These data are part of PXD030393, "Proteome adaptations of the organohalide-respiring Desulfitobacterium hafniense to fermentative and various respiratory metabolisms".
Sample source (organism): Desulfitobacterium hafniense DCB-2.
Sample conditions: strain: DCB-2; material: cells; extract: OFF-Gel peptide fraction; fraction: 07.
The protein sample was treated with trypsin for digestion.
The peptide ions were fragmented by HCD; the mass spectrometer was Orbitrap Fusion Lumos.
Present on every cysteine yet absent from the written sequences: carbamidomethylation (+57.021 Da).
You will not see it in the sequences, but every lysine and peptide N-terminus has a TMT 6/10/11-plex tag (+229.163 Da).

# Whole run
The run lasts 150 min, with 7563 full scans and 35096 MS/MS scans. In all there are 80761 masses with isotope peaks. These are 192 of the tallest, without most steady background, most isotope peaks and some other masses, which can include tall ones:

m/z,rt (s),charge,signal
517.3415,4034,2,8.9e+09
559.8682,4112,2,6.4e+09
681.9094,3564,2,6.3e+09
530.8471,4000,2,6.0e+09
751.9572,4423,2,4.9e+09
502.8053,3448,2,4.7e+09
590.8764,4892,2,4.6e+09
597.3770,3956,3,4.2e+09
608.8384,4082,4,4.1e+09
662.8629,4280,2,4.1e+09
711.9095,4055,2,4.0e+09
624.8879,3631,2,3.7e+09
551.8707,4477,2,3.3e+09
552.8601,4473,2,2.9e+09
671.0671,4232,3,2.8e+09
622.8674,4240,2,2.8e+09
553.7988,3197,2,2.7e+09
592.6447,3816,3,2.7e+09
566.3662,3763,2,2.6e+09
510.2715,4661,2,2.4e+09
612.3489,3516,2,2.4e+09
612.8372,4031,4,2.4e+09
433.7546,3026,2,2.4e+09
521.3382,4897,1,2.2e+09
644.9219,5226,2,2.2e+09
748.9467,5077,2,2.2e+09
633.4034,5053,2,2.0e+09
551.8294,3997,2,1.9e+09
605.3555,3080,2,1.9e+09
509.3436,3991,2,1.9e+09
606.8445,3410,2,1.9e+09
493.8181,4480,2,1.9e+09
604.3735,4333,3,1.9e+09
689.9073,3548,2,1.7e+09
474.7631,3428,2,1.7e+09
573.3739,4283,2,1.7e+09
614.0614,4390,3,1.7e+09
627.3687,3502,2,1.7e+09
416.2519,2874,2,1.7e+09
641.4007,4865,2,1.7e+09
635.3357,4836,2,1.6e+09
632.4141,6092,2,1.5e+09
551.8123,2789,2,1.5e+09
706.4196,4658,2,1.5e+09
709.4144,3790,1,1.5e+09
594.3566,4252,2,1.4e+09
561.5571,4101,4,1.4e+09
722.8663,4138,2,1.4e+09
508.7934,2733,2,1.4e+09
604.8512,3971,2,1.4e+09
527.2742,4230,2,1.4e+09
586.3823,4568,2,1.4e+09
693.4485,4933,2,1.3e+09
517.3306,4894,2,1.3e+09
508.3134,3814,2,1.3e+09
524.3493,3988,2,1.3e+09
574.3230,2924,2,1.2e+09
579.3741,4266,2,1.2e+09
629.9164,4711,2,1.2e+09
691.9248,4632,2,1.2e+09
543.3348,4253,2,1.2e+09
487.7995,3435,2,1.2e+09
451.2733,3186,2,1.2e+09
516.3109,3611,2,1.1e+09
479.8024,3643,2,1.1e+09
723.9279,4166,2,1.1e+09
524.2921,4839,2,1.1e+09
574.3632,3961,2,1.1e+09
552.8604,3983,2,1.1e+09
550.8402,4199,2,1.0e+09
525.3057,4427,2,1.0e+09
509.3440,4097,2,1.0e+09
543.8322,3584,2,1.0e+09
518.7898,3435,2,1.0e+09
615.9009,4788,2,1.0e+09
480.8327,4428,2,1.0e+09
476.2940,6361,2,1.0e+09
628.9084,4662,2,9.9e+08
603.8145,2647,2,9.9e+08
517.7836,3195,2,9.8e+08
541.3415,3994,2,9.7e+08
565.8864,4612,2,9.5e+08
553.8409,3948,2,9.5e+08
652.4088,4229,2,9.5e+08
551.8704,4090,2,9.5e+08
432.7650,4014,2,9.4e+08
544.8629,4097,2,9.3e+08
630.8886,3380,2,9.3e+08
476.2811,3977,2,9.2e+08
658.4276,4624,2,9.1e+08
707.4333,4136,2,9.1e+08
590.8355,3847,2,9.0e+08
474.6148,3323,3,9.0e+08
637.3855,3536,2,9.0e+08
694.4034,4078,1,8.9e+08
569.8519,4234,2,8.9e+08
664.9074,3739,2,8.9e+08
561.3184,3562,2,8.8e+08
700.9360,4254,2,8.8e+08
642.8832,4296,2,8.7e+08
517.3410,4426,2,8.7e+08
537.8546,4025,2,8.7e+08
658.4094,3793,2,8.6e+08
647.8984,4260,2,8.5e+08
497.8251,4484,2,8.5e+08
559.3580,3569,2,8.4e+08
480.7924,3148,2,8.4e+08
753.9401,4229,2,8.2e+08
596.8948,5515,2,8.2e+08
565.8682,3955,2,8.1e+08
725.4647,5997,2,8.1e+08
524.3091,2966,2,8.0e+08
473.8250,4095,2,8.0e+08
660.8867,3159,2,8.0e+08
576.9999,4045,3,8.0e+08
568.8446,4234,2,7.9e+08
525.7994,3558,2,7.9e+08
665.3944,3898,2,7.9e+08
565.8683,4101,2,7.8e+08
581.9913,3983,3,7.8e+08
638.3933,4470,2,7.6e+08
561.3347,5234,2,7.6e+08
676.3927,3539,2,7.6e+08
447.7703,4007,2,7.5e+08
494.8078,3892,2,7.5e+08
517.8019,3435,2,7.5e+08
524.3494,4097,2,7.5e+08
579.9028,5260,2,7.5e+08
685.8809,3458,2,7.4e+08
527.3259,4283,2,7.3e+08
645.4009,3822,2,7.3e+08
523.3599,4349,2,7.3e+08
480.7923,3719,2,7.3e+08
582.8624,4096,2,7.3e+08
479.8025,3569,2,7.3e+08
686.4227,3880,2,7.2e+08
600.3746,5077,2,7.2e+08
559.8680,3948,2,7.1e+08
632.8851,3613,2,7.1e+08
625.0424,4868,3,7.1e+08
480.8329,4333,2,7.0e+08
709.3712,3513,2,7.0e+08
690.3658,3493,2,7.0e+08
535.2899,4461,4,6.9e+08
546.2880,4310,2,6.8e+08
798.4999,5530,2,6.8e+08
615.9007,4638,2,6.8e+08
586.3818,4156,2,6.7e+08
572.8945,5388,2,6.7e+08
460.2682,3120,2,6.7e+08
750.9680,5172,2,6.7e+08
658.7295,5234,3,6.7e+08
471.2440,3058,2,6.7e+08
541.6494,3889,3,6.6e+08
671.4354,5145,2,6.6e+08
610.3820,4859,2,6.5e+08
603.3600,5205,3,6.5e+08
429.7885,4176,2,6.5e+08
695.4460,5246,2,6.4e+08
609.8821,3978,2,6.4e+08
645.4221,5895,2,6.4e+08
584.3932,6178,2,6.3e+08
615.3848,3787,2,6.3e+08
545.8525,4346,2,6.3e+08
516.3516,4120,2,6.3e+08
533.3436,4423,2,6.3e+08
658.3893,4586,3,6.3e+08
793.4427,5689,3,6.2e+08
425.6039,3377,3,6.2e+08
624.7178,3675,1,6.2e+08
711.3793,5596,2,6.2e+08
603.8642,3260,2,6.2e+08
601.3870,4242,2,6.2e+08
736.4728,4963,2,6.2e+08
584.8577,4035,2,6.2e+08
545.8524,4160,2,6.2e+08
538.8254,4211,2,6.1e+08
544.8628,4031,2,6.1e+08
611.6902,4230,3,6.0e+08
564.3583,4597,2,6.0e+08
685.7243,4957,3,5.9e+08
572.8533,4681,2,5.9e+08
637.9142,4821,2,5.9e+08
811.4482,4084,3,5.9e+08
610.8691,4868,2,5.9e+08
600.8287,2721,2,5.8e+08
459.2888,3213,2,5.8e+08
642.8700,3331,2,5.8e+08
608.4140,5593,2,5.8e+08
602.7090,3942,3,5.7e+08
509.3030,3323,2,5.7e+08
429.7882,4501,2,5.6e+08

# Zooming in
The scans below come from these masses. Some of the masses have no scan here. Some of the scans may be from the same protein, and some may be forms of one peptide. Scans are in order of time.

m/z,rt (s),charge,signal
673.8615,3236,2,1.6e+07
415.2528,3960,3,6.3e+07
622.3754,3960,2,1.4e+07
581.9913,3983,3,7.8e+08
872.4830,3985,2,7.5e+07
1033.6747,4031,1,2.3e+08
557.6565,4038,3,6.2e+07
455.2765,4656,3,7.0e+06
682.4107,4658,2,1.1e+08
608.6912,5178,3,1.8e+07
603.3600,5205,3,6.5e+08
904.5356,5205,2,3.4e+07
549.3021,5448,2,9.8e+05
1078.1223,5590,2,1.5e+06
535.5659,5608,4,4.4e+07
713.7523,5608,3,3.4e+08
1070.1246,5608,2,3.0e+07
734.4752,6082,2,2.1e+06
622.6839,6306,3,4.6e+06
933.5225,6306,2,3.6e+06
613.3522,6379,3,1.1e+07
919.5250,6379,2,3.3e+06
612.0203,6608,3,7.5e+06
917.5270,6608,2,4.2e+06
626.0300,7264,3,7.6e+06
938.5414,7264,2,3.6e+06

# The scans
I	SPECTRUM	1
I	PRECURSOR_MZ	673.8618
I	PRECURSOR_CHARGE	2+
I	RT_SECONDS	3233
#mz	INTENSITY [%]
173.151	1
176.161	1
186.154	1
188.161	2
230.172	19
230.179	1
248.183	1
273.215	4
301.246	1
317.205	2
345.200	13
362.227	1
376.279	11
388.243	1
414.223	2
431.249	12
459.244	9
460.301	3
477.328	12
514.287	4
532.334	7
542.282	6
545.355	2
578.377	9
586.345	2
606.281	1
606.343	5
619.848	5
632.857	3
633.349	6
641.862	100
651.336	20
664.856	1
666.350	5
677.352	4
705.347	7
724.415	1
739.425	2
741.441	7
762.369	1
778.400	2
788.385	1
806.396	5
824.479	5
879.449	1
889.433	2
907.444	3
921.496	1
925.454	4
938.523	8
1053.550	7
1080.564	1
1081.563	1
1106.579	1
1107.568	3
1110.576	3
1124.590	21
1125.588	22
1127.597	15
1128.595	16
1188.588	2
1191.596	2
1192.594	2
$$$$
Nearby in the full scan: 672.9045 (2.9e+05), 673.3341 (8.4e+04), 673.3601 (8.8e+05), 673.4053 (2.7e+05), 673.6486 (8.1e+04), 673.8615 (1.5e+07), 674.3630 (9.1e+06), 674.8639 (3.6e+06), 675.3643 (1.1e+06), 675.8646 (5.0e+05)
Candidates:
* DNM[+15.9949]YTTK: 0.99
Ions assigned: cleaved tag (230.172), a1 (317.205), b1 (345.200), y1 (376.279), a2 (431.249), b2 (459.244), y2-17 (460.301), y2 (477.328), b3-64 (542.282), y3 (578.377), b3 (606.281), p-64^2 (641.862), p-18^2 (664.856), b4-64 (705.347), y4-17 (724.415), y4 (741.441), b5-64 (806.396), y5-64 (824.479), b6-64 (907.444), y6-64 (938.523)

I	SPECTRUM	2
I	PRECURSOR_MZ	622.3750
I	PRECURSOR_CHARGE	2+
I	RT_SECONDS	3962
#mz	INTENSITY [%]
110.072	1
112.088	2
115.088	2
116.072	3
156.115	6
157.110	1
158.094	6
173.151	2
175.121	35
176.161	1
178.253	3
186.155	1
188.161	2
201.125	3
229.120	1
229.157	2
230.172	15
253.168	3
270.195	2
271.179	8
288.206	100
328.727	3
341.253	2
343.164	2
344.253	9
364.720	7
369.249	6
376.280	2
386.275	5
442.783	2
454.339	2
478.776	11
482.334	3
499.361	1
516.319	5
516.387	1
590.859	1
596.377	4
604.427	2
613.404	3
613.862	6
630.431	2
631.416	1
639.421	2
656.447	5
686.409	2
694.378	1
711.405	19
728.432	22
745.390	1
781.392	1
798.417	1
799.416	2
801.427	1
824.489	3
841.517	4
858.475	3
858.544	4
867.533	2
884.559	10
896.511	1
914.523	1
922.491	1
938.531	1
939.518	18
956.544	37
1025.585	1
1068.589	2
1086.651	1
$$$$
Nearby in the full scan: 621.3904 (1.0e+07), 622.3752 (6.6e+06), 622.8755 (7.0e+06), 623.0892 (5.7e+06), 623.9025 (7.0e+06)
Candidates:
* RLNDLDIR: 0.99
Ions assigned: imm(R-17) (112.088), y1-18 (157.110), y1-17 (158.094), y1 (175.121), DL-28 internal (201.125), DL internal (229.120), cleaved tag (230.172), y2-18 (270.195), y2-17 (271.179), y2 (288.206), LND internal (343.164), b4^2 (364.720), b1 (386.275), b6^2 (478.776), b2-17 (482.334), b2 (499.361), y4 (516.319), b3-17 (596.377), b3 (613.404), p-17^2 (613.862), b4-17 (711.405), b4 (728.432), y6 (745.390), b5-17 (824.489), b5 (841.517), y7 (858.475), b6-18 (938.531), b6-17 (939.518), b6 (956.544)

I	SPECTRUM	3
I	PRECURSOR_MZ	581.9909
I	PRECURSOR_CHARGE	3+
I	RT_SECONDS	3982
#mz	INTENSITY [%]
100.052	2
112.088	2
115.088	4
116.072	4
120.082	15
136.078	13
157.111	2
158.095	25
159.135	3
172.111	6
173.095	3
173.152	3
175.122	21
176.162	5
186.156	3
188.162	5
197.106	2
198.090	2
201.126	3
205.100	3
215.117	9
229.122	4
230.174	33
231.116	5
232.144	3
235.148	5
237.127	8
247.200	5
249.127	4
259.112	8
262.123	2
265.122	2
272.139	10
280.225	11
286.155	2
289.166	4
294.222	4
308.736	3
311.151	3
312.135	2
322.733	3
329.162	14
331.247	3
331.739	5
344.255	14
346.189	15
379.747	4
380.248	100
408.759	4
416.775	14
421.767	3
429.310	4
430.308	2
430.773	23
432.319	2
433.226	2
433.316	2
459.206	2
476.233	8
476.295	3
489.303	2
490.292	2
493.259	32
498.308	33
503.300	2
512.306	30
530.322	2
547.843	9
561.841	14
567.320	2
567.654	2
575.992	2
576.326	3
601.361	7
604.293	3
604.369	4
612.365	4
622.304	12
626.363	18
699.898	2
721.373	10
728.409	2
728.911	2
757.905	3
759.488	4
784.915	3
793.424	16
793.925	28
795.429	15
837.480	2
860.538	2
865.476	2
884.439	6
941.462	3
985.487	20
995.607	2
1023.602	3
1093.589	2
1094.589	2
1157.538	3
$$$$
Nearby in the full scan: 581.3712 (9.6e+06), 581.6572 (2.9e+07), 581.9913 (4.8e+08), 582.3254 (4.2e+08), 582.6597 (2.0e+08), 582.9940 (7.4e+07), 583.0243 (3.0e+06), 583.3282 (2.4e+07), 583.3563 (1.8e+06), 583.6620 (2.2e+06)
Candidates:
* KGDTYVEFGGGR: 0.99
Ions assigned: imm(R-17) (112.088), imm(F) (120.082), imm(Y) (136.078), y1-18 (157.111), y1-17 (158.095), y1 (175.122), VE-28 internal (201.126), FG internal (205.100), y2-17 (215.117), VE internal (229.122), cleaved tag (230.174), y2 (232.144), TY-28 internal (237.127), FGG internal (262.123), TY internal (265.122), y3-17 (272.139), y3 (289.166), b1^2 (294.222), b2^2 (322.733), y4-17 (329.162), y4 (346.189), b3^2 (380.248), b4-18^2 (421.767), b4^2 (430.773), y5-17 (476.233), y5 (493.259), b5-18^2 (503.300), b5^2 (512.306), b6^2 (561.841), p-18^3 (575.992), p-18^3+i (576.326), y6-18 (604.293), y6 (622.304), b7^2 (626.363), b8^2 (699.898), y7 (721.373), b9^2 (728.409), b9^2+i (728.911), b3 (759.488), b4 (860.538), y8 (884.439), y9 (985.487), a5 (995.607), b5 (1023.602), y11 (1157.538)

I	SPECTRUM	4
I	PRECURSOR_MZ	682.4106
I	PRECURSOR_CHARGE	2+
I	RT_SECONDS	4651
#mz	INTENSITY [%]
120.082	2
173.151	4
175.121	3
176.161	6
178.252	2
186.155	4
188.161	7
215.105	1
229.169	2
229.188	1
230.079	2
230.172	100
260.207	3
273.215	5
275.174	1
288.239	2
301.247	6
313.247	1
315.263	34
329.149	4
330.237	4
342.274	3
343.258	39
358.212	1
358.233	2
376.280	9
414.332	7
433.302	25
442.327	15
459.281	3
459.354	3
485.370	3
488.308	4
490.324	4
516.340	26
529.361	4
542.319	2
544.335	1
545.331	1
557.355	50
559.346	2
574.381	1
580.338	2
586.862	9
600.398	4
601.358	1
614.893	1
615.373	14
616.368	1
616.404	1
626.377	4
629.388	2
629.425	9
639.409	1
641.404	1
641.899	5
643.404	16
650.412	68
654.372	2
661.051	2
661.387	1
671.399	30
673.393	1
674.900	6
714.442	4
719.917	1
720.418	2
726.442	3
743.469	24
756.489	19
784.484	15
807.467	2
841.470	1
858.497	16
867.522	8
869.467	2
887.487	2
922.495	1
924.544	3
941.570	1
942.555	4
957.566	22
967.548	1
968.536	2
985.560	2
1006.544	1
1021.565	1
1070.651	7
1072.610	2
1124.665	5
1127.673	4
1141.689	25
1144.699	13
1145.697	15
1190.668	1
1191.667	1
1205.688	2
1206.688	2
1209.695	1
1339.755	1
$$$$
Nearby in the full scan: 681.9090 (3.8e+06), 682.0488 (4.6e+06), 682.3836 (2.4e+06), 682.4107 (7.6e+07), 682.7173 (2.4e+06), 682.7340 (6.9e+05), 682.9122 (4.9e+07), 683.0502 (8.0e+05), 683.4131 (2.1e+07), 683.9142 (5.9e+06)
Candidates:
* IVDNLM[+15.9949]GK: 0.99
Ions assigned: cleaved tag (230.172), a1 (315.263), VDN internal (329.149), b1 (343.258), y1 (376.280), a2 (414.332), y2 (433.302), b2 (442.327), y3-64 (516.340), a3 (529.361), b3 (557.355), y3 (580.338), y4-64 (629.425), a4 (643.404), p-64^2 (650.412), b4-17 (654.372), b4 (671.399), y5-64 (743.469), a5 (756.489), b5 (784.484), y5 (807.467), y6-64 (858.497), b6-64 (867.522), y6 (922.495), b7-64 (924.544), y7-64 (957.566), y7 (1021.565)

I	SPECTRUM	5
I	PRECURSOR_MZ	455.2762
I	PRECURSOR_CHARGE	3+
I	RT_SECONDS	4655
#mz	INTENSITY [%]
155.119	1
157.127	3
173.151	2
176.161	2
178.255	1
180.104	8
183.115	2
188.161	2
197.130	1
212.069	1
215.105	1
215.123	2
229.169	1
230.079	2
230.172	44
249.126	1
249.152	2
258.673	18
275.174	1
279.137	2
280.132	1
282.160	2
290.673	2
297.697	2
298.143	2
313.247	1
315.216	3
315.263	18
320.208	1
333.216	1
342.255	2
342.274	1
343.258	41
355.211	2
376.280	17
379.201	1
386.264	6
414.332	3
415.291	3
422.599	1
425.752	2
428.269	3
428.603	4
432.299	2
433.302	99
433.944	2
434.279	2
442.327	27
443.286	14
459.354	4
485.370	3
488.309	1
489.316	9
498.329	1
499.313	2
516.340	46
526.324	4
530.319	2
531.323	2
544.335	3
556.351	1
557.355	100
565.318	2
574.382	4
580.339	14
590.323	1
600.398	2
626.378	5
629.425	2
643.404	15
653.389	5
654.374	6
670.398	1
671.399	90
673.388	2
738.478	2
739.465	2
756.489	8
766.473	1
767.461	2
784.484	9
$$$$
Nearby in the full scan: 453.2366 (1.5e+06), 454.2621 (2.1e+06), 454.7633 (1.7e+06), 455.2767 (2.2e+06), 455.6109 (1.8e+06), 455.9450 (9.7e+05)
Same neutral mass as scan 4, at another charge and at about the same time. Recurring here: scan 4's b1, b2, b3, b4, b5, y1, y2 and y3.
Candidates:
* IVDNLM[+15.9949]GK: 0.99
Ions assigned: VD internal (215.105), DN internal (230.079), cleaved tag (230.172), y3-64^2 (258.673), y3-17^2 (282.160), y3^2 (290.673), a1 (315.263), b1 (343.258), y1 (376.280), a2 (414.332), y2-18 (415.291), y2 (433.302), p-64^3 (433.944), p-64^3+i (434.279), b2 (442.327), y3-64 (516.340), b3 (557.355), y3 (580.339), y4-64 (629.425), a4 (643.404), b4-18 (653.389), b4-17 (654.374), b4 (671.399), a5 (756.489), b5-18 (766.473), b5-17 (767.461), b5 (784.484)

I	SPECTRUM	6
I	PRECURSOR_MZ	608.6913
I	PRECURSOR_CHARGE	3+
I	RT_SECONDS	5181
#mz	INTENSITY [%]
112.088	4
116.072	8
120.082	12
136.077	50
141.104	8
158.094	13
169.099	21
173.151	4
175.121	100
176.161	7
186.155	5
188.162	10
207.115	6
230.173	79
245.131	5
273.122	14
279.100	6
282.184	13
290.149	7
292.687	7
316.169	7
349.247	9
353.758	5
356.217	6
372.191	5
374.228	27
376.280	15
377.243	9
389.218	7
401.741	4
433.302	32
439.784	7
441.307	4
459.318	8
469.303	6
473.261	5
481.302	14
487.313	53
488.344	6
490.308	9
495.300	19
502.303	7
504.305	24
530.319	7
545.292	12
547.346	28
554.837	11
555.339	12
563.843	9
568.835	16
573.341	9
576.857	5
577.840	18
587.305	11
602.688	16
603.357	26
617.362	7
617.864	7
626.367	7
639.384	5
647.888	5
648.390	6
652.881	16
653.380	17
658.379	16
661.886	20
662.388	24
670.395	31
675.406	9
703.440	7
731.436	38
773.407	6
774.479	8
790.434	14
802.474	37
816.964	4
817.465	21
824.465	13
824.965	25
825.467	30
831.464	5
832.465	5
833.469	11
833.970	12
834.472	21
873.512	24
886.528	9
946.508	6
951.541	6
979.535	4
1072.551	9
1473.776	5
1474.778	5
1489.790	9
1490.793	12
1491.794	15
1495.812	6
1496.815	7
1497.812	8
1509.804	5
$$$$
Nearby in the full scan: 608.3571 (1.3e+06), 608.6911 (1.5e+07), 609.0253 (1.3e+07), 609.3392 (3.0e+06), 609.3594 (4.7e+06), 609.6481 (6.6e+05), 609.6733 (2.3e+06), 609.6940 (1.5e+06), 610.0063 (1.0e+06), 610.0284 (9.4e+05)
Candidates: unidentified

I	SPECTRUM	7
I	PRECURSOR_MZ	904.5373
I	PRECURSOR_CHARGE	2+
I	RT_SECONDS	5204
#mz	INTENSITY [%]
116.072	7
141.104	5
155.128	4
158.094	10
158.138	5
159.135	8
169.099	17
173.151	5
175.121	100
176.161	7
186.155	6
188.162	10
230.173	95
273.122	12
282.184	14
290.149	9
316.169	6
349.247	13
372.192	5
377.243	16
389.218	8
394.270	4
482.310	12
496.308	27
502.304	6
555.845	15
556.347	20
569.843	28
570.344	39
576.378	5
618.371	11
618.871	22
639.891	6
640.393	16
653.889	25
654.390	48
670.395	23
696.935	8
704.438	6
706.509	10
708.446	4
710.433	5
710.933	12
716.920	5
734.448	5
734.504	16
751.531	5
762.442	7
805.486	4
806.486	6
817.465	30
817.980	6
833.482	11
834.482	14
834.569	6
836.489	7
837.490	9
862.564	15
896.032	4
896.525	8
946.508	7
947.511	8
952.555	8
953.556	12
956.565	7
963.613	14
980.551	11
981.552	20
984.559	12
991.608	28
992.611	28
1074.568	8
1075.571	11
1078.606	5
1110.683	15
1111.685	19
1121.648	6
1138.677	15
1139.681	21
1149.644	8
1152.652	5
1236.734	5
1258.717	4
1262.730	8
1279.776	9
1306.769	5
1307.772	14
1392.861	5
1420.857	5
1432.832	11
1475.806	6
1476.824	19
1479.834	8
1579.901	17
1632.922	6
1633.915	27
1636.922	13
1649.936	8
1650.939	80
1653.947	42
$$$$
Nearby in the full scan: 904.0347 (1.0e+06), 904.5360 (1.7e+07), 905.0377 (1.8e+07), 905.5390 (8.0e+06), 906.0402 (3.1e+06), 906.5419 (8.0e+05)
Candidates:
* FKQEFPAIVDR: 0.99
Ions assigned: y1-17 (158.094), y1 (175.121), cleaved tag (230.173), y2-17 (273.122), PAI internal (282.184), y2 (290.149), FPA internal (316.169), a1 (349.247), y3-17 (372.192), b1 (377.243), y3 (389.218), y4 (502.304), b5^2 (569.843), b5^2+i (570.344), b6^2 (618.371), b7^2 (653.889), y6 (670.395), a2 (706.509), b8^2 (710.433), b2 (734.504), KQEF internal (762.442), y7 (817.465), a3 (834.569), b3 (862.564), p-17^2 (896.032), y8 (946.508), y8+i (947.511), a4 (963.613), b4 (991.608), b4+i (992.611), y9 (1074.568), a5 (1110.683), a5+i (1111.685), b5-17 (1121.648), b5 (1138.677), b7 (1306.769)

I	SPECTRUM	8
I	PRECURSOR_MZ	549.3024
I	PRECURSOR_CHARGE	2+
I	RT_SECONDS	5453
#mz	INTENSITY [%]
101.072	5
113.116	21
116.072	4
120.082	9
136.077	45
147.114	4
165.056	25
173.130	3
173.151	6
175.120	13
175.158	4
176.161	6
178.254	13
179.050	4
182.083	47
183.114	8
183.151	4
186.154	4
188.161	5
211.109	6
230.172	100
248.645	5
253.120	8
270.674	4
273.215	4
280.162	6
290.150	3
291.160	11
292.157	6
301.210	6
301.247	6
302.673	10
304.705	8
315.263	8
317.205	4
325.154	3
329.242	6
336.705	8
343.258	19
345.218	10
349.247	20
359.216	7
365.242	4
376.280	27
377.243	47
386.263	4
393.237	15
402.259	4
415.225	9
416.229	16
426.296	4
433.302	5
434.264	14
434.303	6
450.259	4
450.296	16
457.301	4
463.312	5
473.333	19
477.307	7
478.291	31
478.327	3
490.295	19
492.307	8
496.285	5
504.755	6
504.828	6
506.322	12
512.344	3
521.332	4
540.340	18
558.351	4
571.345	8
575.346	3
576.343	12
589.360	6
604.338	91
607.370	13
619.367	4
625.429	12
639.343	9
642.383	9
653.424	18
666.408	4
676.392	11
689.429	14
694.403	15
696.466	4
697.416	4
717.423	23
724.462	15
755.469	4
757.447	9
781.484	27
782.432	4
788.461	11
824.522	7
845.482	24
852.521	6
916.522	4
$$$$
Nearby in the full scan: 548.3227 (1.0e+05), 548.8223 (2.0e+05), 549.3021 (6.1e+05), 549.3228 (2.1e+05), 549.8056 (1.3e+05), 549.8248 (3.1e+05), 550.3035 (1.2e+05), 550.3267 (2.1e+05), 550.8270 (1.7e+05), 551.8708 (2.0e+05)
Candidates:
* LM[+15.9949]NLAGAY: 0.99
Ions assigned: imm(Y) (136.077), y1 (182.083), cleaved tag (230.172), y2 (253.120), a1 (315.263), b1 (343.258), b2-64 (426.296), b2 (490.295), b3-64 (540.340), a3 (576.343), b3 (604.338), b4-64 (653.424), a4 (689.429), b4 (717.423), b5-64 (724.462), b6-64 (781.484), b5 (788.461), b6 (845.482), b7-64 (852.521), b7 (916.522)

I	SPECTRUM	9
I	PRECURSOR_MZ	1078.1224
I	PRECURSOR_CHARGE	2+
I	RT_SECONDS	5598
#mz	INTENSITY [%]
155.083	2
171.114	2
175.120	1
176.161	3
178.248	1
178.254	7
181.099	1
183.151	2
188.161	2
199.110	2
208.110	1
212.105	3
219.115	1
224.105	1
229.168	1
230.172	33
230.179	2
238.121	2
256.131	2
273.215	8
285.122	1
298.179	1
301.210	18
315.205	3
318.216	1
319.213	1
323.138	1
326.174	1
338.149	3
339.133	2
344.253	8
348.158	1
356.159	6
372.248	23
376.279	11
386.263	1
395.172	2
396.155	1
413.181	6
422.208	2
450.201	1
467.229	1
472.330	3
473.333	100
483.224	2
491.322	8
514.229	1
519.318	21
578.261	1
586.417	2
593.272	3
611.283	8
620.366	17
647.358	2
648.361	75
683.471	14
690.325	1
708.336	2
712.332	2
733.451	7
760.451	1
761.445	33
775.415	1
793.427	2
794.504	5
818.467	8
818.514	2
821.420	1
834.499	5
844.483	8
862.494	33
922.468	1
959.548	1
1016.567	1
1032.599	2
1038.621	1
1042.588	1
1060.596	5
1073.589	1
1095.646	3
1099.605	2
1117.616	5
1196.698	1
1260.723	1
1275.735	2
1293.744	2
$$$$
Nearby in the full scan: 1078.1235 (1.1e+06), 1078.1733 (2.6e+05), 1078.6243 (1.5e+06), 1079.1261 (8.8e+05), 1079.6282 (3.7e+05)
Candidates:
* AAFEITPTGP[+15.9949]NQPIPK: 0.75
* something unlisted: 0.25
Ions assigned: TP-28 internal (171.114), TP-18 internal (181.099), TP internal (199.110), AF internal (219.115), cleaved tag (230.172), PTG-18 internal (238.121), PTG internal (256.131), a1 (273.215), GP[+15.9949]N internal (285.122), b1 (301.210), a2 (344.253), AFE internal (348.158), P[+15.9949]NQ internal (356.159), b2 (372.248), y1 (376.279), GP[+15.9949]NQ internal (413.181), y2 (473.333), PTGP[+15.9949]N internal (483.224), a3 (491.322), b3 (519.318), y3 (586.417), PTGP[+15.9949]NQ internal (611.283), a4 (620.366), b4 (648.361), y4 (683.471), a5 (733.451), b5 (761.445), y5-17 (794.504), a6 (834.499), b6-18 (844.483), b6 (862.494), b7 (959.548), a8 (1032.599), y7 (1038.621), b8-18 (1042.588), b8 (1060.596), y8 (1095.646), b9-18 (1099.605), b9 (1117.616), y9 (1196.698), y10-18 (1275.735), y10 (1293.744)

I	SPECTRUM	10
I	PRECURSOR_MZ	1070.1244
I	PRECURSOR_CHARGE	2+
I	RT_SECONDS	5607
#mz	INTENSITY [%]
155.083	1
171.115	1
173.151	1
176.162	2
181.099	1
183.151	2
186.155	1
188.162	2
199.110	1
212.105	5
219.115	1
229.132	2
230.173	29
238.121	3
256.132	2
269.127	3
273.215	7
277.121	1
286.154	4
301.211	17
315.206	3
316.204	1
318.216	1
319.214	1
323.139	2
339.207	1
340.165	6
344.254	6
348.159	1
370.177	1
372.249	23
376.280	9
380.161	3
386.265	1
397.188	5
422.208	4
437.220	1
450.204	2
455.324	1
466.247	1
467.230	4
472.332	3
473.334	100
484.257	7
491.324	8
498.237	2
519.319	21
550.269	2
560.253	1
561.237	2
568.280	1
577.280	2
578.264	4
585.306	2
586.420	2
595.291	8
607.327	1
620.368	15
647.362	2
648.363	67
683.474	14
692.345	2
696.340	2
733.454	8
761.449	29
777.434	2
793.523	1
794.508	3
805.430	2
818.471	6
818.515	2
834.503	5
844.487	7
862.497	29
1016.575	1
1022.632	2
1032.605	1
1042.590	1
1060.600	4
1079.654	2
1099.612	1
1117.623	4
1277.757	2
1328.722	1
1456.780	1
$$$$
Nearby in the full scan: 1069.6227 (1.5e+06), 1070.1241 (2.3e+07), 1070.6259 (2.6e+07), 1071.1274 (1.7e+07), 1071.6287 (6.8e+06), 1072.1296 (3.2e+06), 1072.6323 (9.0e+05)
Candidates:
* AAFEITPTGPNQPIPK: 0.99
Ions assigned: GP internal (155.083), TP-28 internal (171.115), TP-18 internal (181.099), TP internal (199.110), PN internal (212.105), AF internal (219.115), cleaved tag (230.173), PTG-18 internal (238.121), PTG internal (256.132), GPN internal (269.127), a1 (273.215), FE internal (277.121), b1 (301.211), QPI internal (339.207), PNQ internal (340.165), a2 (344.254), AFE internal (348.159), TGPN internal (370.177), b2 (372.249), y1 (376.280), GPNQ internal (397.188), PNQP internal (437.220), y2-18 (455.324), PTGPN internal (467.230), y2 (473.334), a3 (491.324), b3 (519.319), y3 (586.420), PTGPNQ internal (595.291), a4 (620.368), PNQPIP internal (647.362), b4 (648.363), y4 (683.474), a5 (733.454), b5 (761.449), y5-17 (794.508), a6 (834.503), b6-18 (844.487), b6 (862.497), y7 (1022.632), a8 (1032.605), b8-18 (1042.590), b8 (1060.600), y8 (1079.654), b9-18 (1099.612), b9 (1117.623), y10 (1277.757), b11 (1328.722), b12 (1456.780)

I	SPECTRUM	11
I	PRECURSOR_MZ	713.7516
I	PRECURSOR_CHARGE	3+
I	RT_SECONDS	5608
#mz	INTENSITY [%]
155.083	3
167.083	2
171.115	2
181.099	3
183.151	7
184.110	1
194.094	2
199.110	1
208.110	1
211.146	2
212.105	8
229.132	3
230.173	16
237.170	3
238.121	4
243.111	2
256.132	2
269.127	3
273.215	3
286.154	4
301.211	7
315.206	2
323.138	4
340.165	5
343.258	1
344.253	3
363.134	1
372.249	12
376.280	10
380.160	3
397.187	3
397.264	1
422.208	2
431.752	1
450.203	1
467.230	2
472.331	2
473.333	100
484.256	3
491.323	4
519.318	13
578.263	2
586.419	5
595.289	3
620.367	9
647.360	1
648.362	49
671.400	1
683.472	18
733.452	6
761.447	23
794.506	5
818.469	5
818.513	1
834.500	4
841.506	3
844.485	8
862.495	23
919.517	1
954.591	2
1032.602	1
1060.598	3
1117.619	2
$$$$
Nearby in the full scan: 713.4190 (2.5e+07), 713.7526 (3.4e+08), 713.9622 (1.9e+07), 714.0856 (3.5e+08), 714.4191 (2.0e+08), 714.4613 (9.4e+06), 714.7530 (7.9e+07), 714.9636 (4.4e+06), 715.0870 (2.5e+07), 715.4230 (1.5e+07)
The same neutral mass as scan 10, in a different charge state and at about the same time. The peaks in common include that scan's b5, b6, b8, b9, y1, y2, y3 and y4.
Candidates:
* AAFEITPTGPNQPIPK: 0.99
Ions assigned: GP internal (155.083), TP-28 internal (171.115), TP-18 internal (181.099), PI-28 internal (183.151), PN-28 internal (184.110), TP internal (199.110), PI internal (211.146), PN internal (212.105), cleaved tag (230.173), y2^2 (237.170), PTG-18 internal (238.121), NQ internal (243.111), PTG internal (256.132), GPN internal (269.127), a1 (273.215), b1 (301.211), PNQ internal (340.165), a2 (344.253), b2 (372.249), y1 (376.280), GPNQ internal (397.187), PTGPN internal (467.230), y2 (473.333), a3 (491.323), b3 (519.318), y3 (586.419), PTGPNQ internal (595.289), a4 (620.367), PNQPIP internal (647.360), b4 (648.362), y4 (683.472), a5 (733.452), b5 (761.447), y5-17 (794.506), a6 (834.500), b6-18 (844.485), b6 (862.495), a8 (1032.602), b8 (1060.598), b9 (1117.619)

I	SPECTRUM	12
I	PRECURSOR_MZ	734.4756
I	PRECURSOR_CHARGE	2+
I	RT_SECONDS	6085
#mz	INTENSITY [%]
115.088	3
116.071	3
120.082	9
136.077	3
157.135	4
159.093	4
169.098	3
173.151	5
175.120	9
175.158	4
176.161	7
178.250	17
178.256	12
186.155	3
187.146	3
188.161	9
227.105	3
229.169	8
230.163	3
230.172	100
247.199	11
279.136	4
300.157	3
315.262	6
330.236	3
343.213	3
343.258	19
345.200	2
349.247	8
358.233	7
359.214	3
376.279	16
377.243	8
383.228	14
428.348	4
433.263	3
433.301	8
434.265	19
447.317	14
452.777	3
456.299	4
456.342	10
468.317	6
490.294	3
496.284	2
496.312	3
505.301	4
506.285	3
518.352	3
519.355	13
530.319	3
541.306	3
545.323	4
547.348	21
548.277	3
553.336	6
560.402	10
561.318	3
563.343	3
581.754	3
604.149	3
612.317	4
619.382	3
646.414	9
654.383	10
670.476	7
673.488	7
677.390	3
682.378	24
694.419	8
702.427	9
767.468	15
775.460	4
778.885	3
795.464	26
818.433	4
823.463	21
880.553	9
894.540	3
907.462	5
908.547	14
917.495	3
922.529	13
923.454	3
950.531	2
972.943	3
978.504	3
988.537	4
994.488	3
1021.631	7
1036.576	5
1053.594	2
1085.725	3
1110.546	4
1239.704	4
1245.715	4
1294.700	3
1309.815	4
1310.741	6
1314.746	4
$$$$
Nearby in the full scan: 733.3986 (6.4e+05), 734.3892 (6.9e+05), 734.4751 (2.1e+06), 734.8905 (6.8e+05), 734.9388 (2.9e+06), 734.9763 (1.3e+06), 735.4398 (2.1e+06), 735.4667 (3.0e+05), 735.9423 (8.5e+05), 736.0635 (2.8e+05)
Candidates:
* H[+15.9949]IGELLLAK: 0.90
Ions assigned: cleaved tag (230.172), IGE internal (300.157), y1 (376.279), b1 (383.228), y2 (447.317), a2 (468.317), b2 (496.312), b3 (553.336), y3 (560.402), a4 (654.383), y4 (673.488), b4 (682.378), a5 (767.468), b5 (795.464), a6 (880.553), b6 (908.547), b7 (1021.631), y8 (1085.725)

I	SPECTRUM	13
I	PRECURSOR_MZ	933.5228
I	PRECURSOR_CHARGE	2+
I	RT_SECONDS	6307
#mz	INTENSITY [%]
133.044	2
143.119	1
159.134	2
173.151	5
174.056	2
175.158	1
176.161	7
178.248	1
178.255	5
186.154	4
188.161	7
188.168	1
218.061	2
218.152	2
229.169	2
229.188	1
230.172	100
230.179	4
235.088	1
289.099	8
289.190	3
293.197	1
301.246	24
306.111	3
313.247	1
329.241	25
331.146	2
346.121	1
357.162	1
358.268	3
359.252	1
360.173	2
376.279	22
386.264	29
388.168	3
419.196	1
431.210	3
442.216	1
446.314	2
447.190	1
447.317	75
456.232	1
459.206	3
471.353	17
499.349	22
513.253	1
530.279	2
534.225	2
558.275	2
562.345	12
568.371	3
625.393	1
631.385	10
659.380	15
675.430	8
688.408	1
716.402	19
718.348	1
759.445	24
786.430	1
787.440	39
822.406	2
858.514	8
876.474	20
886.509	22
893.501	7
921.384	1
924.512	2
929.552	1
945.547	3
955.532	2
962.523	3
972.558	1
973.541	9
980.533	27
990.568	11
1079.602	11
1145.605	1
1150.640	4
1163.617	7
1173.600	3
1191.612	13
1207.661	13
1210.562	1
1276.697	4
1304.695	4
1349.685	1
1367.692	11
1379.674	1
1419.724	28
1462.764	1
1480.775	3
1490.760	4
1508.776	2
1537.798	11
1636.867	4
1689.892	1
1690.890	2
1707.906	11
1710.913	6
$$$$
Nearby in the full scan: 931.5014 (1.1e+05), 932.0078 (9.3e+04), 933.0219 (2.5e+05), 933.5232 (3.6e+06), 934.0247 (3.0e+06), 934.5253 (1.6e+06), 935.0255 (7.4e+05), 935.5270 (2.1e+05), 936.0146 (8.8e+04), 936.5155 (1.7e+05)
Candidates:
* VGLCGAVSW[+31.9898]LDAK: 0.90
Ions assigned: imm(C(cam)) (133.044), CG internal (218.061), cleaved tag (230.172), CGA internal (289.099), a1 (301.246), SW[+31.9898] internal (306.111), b1 (329.241), GLC internal (331.146), a2 (358.268), y1-17 (359.252), y1 (376.279), b2 (386.264), GLCG internal (388.168), SW[+31.9898]L internal (419.196), W[+31.9898]LD internal (447.190), y2 (447.317), a3 (471.353), b3 (499.349), SW[+31.9898]LD internal (534.225), y3 (562.345), a4 (631.385), b4 (659.380), y4 (675.430), a5 (688.408), b5 (716.402), a6 (759.445), b6 (787.440), a7 (858.514), y5-17 (876.474), b7 (886.509), y5 (893.501), p-18^2 (924.512), a8 (945.547), b8-18 (955.532), y6-18 (962.523), b8 (973.541), y6 (980.533), y7 (1079.602), y8 (1150.640), a9 (1163.617), b9-18 (1173.600), b9 (1191.612), y9 (1207.661), a10 (1276.697), b10 (1304.695), y10-18 (1349.685), y10 (1367.692), b11 (1419.724), y11-18 (1462.764), y11 (1480.775), b12 (1490.760), y12 (1537.798)

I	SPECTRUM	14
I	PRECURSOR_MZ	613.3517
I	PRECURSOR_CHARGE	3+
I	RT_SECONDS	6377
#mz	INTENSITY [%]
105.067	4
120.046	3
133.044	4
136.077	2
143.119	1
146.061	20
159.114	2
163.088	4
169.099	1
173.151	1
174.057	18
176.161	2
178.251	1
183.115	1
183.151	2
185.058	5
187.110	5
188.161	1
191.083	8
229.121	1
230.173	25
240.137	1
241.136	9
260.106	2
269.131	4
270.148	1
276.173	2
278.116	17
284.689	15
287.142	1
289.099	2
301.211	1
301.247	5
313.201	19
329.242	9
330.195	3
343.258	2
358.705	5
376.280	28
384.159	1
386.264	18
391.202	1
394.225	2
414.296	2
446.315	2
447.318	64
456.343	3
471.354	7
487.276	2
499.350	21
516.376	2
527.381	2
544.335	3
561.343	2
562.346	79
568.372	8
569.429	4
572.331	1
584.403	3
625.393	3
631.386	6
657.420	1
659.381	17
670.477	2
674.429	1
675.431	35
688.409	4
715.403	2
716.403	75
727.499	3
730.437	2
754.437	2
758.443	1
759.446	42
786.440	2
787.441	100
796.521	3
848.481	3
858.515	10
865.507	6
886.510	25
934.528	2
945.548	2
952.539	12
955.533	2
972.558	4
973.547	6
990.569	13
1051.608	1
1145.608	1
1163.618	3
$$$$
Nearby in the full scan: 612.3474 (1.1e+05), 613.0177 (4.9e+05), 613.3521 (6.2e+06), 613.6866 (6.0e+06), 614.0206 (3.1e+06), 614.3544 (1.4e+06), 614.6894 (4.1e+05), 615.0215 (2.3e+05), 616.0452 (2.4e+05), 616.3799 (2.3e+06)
Compared with scan 13, this peptide measures about 28.00 Da lighter. Shared peaks include that scan's b5, b6, b7, b8, y1, y2, y3 and y4. Moved by the same mass: that scan's b9 to 1163.618, y5 to 865.507, y6 to 952.539, y7 to 1051.608.
Candidates:
* VGLCGAVSW[+3.9949]LDAK: 0.90
Ions assigned: imm(C(cam)) (133.044), VS-28 internal (159.114), VS-18 internal (169.099), VS internal (187.110), LD internal (229.121), cleaved tag (230.173), SW[+3.9949]-18 internal (260.106), SW[+3.9949] internal (278.116), CGA internal (289.099), a1 (301.247), b1 (329.242), y1 (376.280), b2 (386.264), SW[+3.9949]L internal (391.202), y2 (447.318), a3 (471.354), b3 (499.350), y3-18 (544.335), y3 (562.346), a4 (631.386), y4-18 (657.420), b4 (659.381), y4 (675.431), a5 (688.409), b5 (716.403), a6 (759.446), b6 (787.441), y5-17 (848.481), a7 (858.515), y5 (865.507), b7 (886.510), y6-18 (934.528), a8 (945.548), y6 (952.539), b8-18 (955.533), b8 (973.547), y7 (1051.608), b9-18 (1145.608), b9 (1163.618)

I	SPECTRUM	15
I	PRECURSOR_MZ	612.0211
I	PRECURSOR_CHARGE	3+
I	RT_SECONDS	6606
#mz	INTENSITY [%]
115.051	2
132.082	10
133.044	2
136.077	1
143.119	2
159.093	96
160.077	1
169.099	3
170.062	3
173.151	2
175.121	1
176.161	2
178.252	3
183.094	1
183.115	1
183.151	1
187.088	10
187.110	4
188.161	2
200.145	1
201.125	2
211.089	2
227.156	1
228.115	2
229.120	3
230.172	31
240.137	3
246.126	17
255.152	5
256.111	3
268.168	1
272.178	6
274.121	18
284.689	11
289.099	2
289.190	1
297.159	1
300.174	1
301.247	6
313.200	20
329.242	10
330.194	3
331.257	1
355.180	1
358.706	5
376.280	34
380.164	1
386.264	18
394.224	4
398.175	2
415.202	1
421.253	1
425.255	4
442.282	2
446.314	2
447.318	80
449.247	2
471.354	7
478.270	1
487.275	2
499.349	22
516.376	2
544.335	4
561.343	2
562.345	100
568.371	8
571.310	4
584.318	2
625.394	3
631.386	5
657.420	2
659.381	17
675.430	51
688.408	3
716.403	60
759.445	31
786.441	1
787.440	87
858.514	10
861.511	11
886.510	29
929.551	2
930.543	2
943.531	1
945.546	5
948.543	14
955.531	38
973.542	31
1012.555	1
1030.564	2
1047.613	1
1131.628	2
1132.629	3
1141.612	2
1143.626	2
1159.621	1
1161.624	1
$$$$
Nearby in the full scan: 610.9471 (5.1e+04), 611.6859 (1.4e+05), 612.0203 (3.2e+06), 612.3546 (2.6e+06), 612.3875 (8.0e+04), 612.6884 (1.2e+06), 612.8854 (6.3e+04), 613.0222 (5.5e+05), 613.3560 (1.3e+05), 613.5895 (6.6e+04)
Relative to scan 14, the neutral mass is about 3.99 Da lighter. Shared peaks include scan 14's b5, b6, b7, b8, y1, y2, y3 and y4. Shifted by that mass: that scan's b9 to 1159.621, y5 to 861.511, y6 to 948.543, y7 to 1047.613.
Candidates:
* VGLCGAVSWLDAK: 0.99
Ions assigned: imm(C(cam)) (133.044), imm(W) (159.093), VS-18 internal (169.099), VS internal (187.110), LD-28 internal (201.125), LD internal (229.120), cleaved tag (230.172), SW-28 internal (246.126), SW-18 internal (256.111), WL-28 internal (272.178), SW internal (274.121), CGA internal (289.099), WL internal (300.174), a1 (301.247), b1 (329.242), y1 (376.280), b2 (386.264), WLD internal (415.202), y2 (447.318), a3 (471.354), b3 (499.349), y3-18 (544.335), y3 (562.345), a4 (631.386), y4-18 (657.420), b4 (659.381), y4 (675.430), a5 (688.408), b5 (716.403), a6 (759.445), b6 (787.440), a7 (858.514), y5 (861.511), b7 (886.510), a8 (945.546), y6 (948.543), b8-18 (955.531), b8 (973.542), y7 (1047.613), a9 (1131.628), a9+i (1132.629), b9-18 (1141.612), b9 (1159.621)

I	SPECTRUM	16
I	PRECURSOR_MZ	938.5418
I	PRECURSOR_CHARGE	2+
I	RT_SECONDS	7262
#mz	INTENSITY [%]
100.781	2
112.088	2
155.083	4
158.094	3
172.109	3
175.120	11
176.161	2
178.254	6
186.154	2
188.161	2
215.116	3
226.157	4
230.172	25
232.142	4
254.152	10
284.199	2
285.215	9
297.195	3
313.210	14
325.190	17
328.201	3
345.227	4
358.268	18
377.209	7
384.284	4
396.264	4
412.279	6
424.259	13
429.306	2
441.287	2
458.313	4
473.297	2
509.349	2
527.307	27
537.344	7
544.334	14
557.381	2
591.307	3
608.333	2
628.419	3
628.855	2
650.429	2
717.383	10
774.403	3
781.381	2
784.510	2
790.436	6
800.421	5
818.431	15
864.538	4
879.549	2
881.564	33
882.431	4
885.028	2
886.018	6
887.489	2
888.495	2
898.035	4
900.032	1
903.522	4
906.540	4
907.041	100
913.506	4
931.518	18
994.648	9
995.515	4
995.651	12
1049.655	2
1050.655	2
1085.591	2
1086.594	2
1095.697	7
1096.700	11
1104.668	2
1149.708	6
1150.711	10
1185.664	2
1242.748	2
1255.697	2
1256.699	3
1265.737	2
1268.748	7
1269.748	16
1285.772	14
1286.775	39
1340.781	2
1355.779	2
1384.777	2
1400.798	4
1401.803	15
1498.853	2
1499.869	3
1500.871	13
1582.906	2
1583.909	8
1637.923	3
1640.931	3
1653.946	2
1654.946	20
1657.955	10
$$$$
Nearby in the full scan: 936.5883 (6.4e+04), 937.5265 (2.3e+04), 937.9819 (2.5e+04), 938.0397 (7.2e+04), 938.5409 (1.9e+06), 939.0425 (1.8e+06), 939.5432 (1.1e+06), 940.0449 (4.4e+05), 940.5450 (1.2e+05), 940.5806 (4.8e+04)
Candidates:
* M[+15.9949]VDW[+3.9949]TIPGVAVILGR: 0.90
Ions assigned: imm(R-17) (112.088), y1-17 (158.094), y1 (175.120), y2-17 (215.116), cleaved tag (230.172), y2 (232.142), y3-17 (328.201), y3 (345.227), b1 (377.209), b2-64 (412.279), y9^2 (441.287), y4 (458.313), b3-64 (527.307), y5 (557.381), b3 (591.307), y6 (628.419), b4-64 (717.383), b4 (781.381), y8 (784.510), b5-64 (818.431), y9-17 (864.538), y9 (881.564), b5 (882.431), p-64^2 (906.540), b6-64 (931.518), y10 (994.648), b6 (995.515), b8-64 (1085.591), b8-64+i (1086.594), y11 (1095.697), b10-64 (1255.697), y12-17 (1268.748), y12 (1285.772), y13 (1400.798), y14 (1499.869)

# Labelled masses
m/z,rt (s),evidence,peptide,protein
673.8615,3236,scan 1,DNM[+15.9949]YTTK,thrS
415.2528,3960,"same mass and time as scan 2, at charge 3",RLNDLDIR,thrS
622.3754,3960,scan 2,RLNDLDIR,thrS
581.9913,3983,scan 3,KGDTYVEFGGGR,CO-methylating acetyl-CoA synthase (B8FXA2)
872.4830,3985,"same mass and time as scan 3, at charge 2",KGDTYVEFGGGR,CO-methylating acetyl-CoA synthase (B8FXA2)
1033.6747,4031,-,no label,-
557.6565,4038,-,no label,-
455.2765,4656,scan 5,IVDNLM[+15.9949]GK,CO-methylating acetyl-CoA synthase (B8FXA2)
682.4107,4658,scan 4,IVDNLM[+15.9949]GK,CO-methylating acetyl-CoA synthase (B8FXA2)
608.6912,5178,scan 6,no label,-
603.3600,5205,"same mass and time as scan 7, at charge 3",FKQEFPAIVDR,CO-methylating acetyl-CoA synthase (B8FXA2)
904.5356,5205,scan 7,FKQEFPAIVDR,CO-methylating acetyl-CoA synthase (B8FXA2)
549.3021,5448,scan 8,LM[+15.9949]NLAGAY,thrS
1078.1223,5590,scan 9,AAFEITPTGP[+15.9949]NQPIPK (uncertain),"CO-methylating acetyl-CoA synthase (B8FXA2), if the peptide is right"
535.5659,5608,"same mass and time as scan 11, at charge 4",AAFEITPTGPNQPIPK,CO-methylating acetyl-CoA synthase (B8FXA2)
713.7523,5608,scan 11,AAFEITPTGPNQPIPK,CO-methylating acetyl-CoA synthase (B8FXA2)
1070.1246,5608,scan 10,AAFEITPTGPNQPIPK,CO-methylating acetyl-CoA synthase (B8FXA2)
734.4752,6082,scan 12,H[+15.9949]IGELLLAK,CO-methylating acetyl-CoA synthase (B8FXA2)
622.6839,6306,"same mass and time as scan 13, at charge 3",VGLCGAVSW[+31.9898]LDAK,CO-methylating acetyl-CoA synthase (B8FXA2)
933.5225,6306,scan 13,VGLCGAVSW[+31.9898]LDAK,CO-methylating acetyl-CoA synthase (B8FXA2)
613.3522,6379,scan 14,VGLCGAVSW[+3.9949]LDAK,CO-methylating acetyl-CoA synthase (B8FXA2)
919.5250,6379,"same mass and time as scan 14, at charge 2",VGLCGAVSW[+3.9949]LDAK,CO-methylating acetyl-CoA synthase (B8FXA2)
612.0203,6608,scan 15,VGLCGAVSWLDAK,CO-methylating acetyl-CoA synthase (B8FXA2)
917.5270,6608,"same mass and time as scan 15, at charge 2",VGLCGAVSWLDAK,CO-methylating acetyl-CoA synthase (B8FXA2)
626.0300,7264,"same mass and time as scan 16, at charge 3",M[+15.9949]VDW[+3.9949]TIPGVAVILGR,CO-methylating acetyl-CoA synthase (B8FXA2)
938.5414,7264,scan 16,M[+15.9949]VDW[+3.9949]TIPGVAVILGR,CO-methylating acetyl-CoA synthase (B8FXA2)

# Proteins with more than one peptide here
- Scans 1, 2 and 8: 3 peptides of Threonine--tRNA ligase (thrS, B8FZH0). These scans cover residues 198-205, 315-321 and 560-567 of its 639 residues.
- Scans 3, 4, 5, 7, 10, 11, 12, 13, 14, 15 and 16: 7 peptides of CO-methylating acetyl-CoA synthase (Dhaf_2797, B8FXA2). These scans cover residues 145-159, 169-176, 332-343, 440-459 and 522-550 of its 726 residues. Scan 9 may belong here too.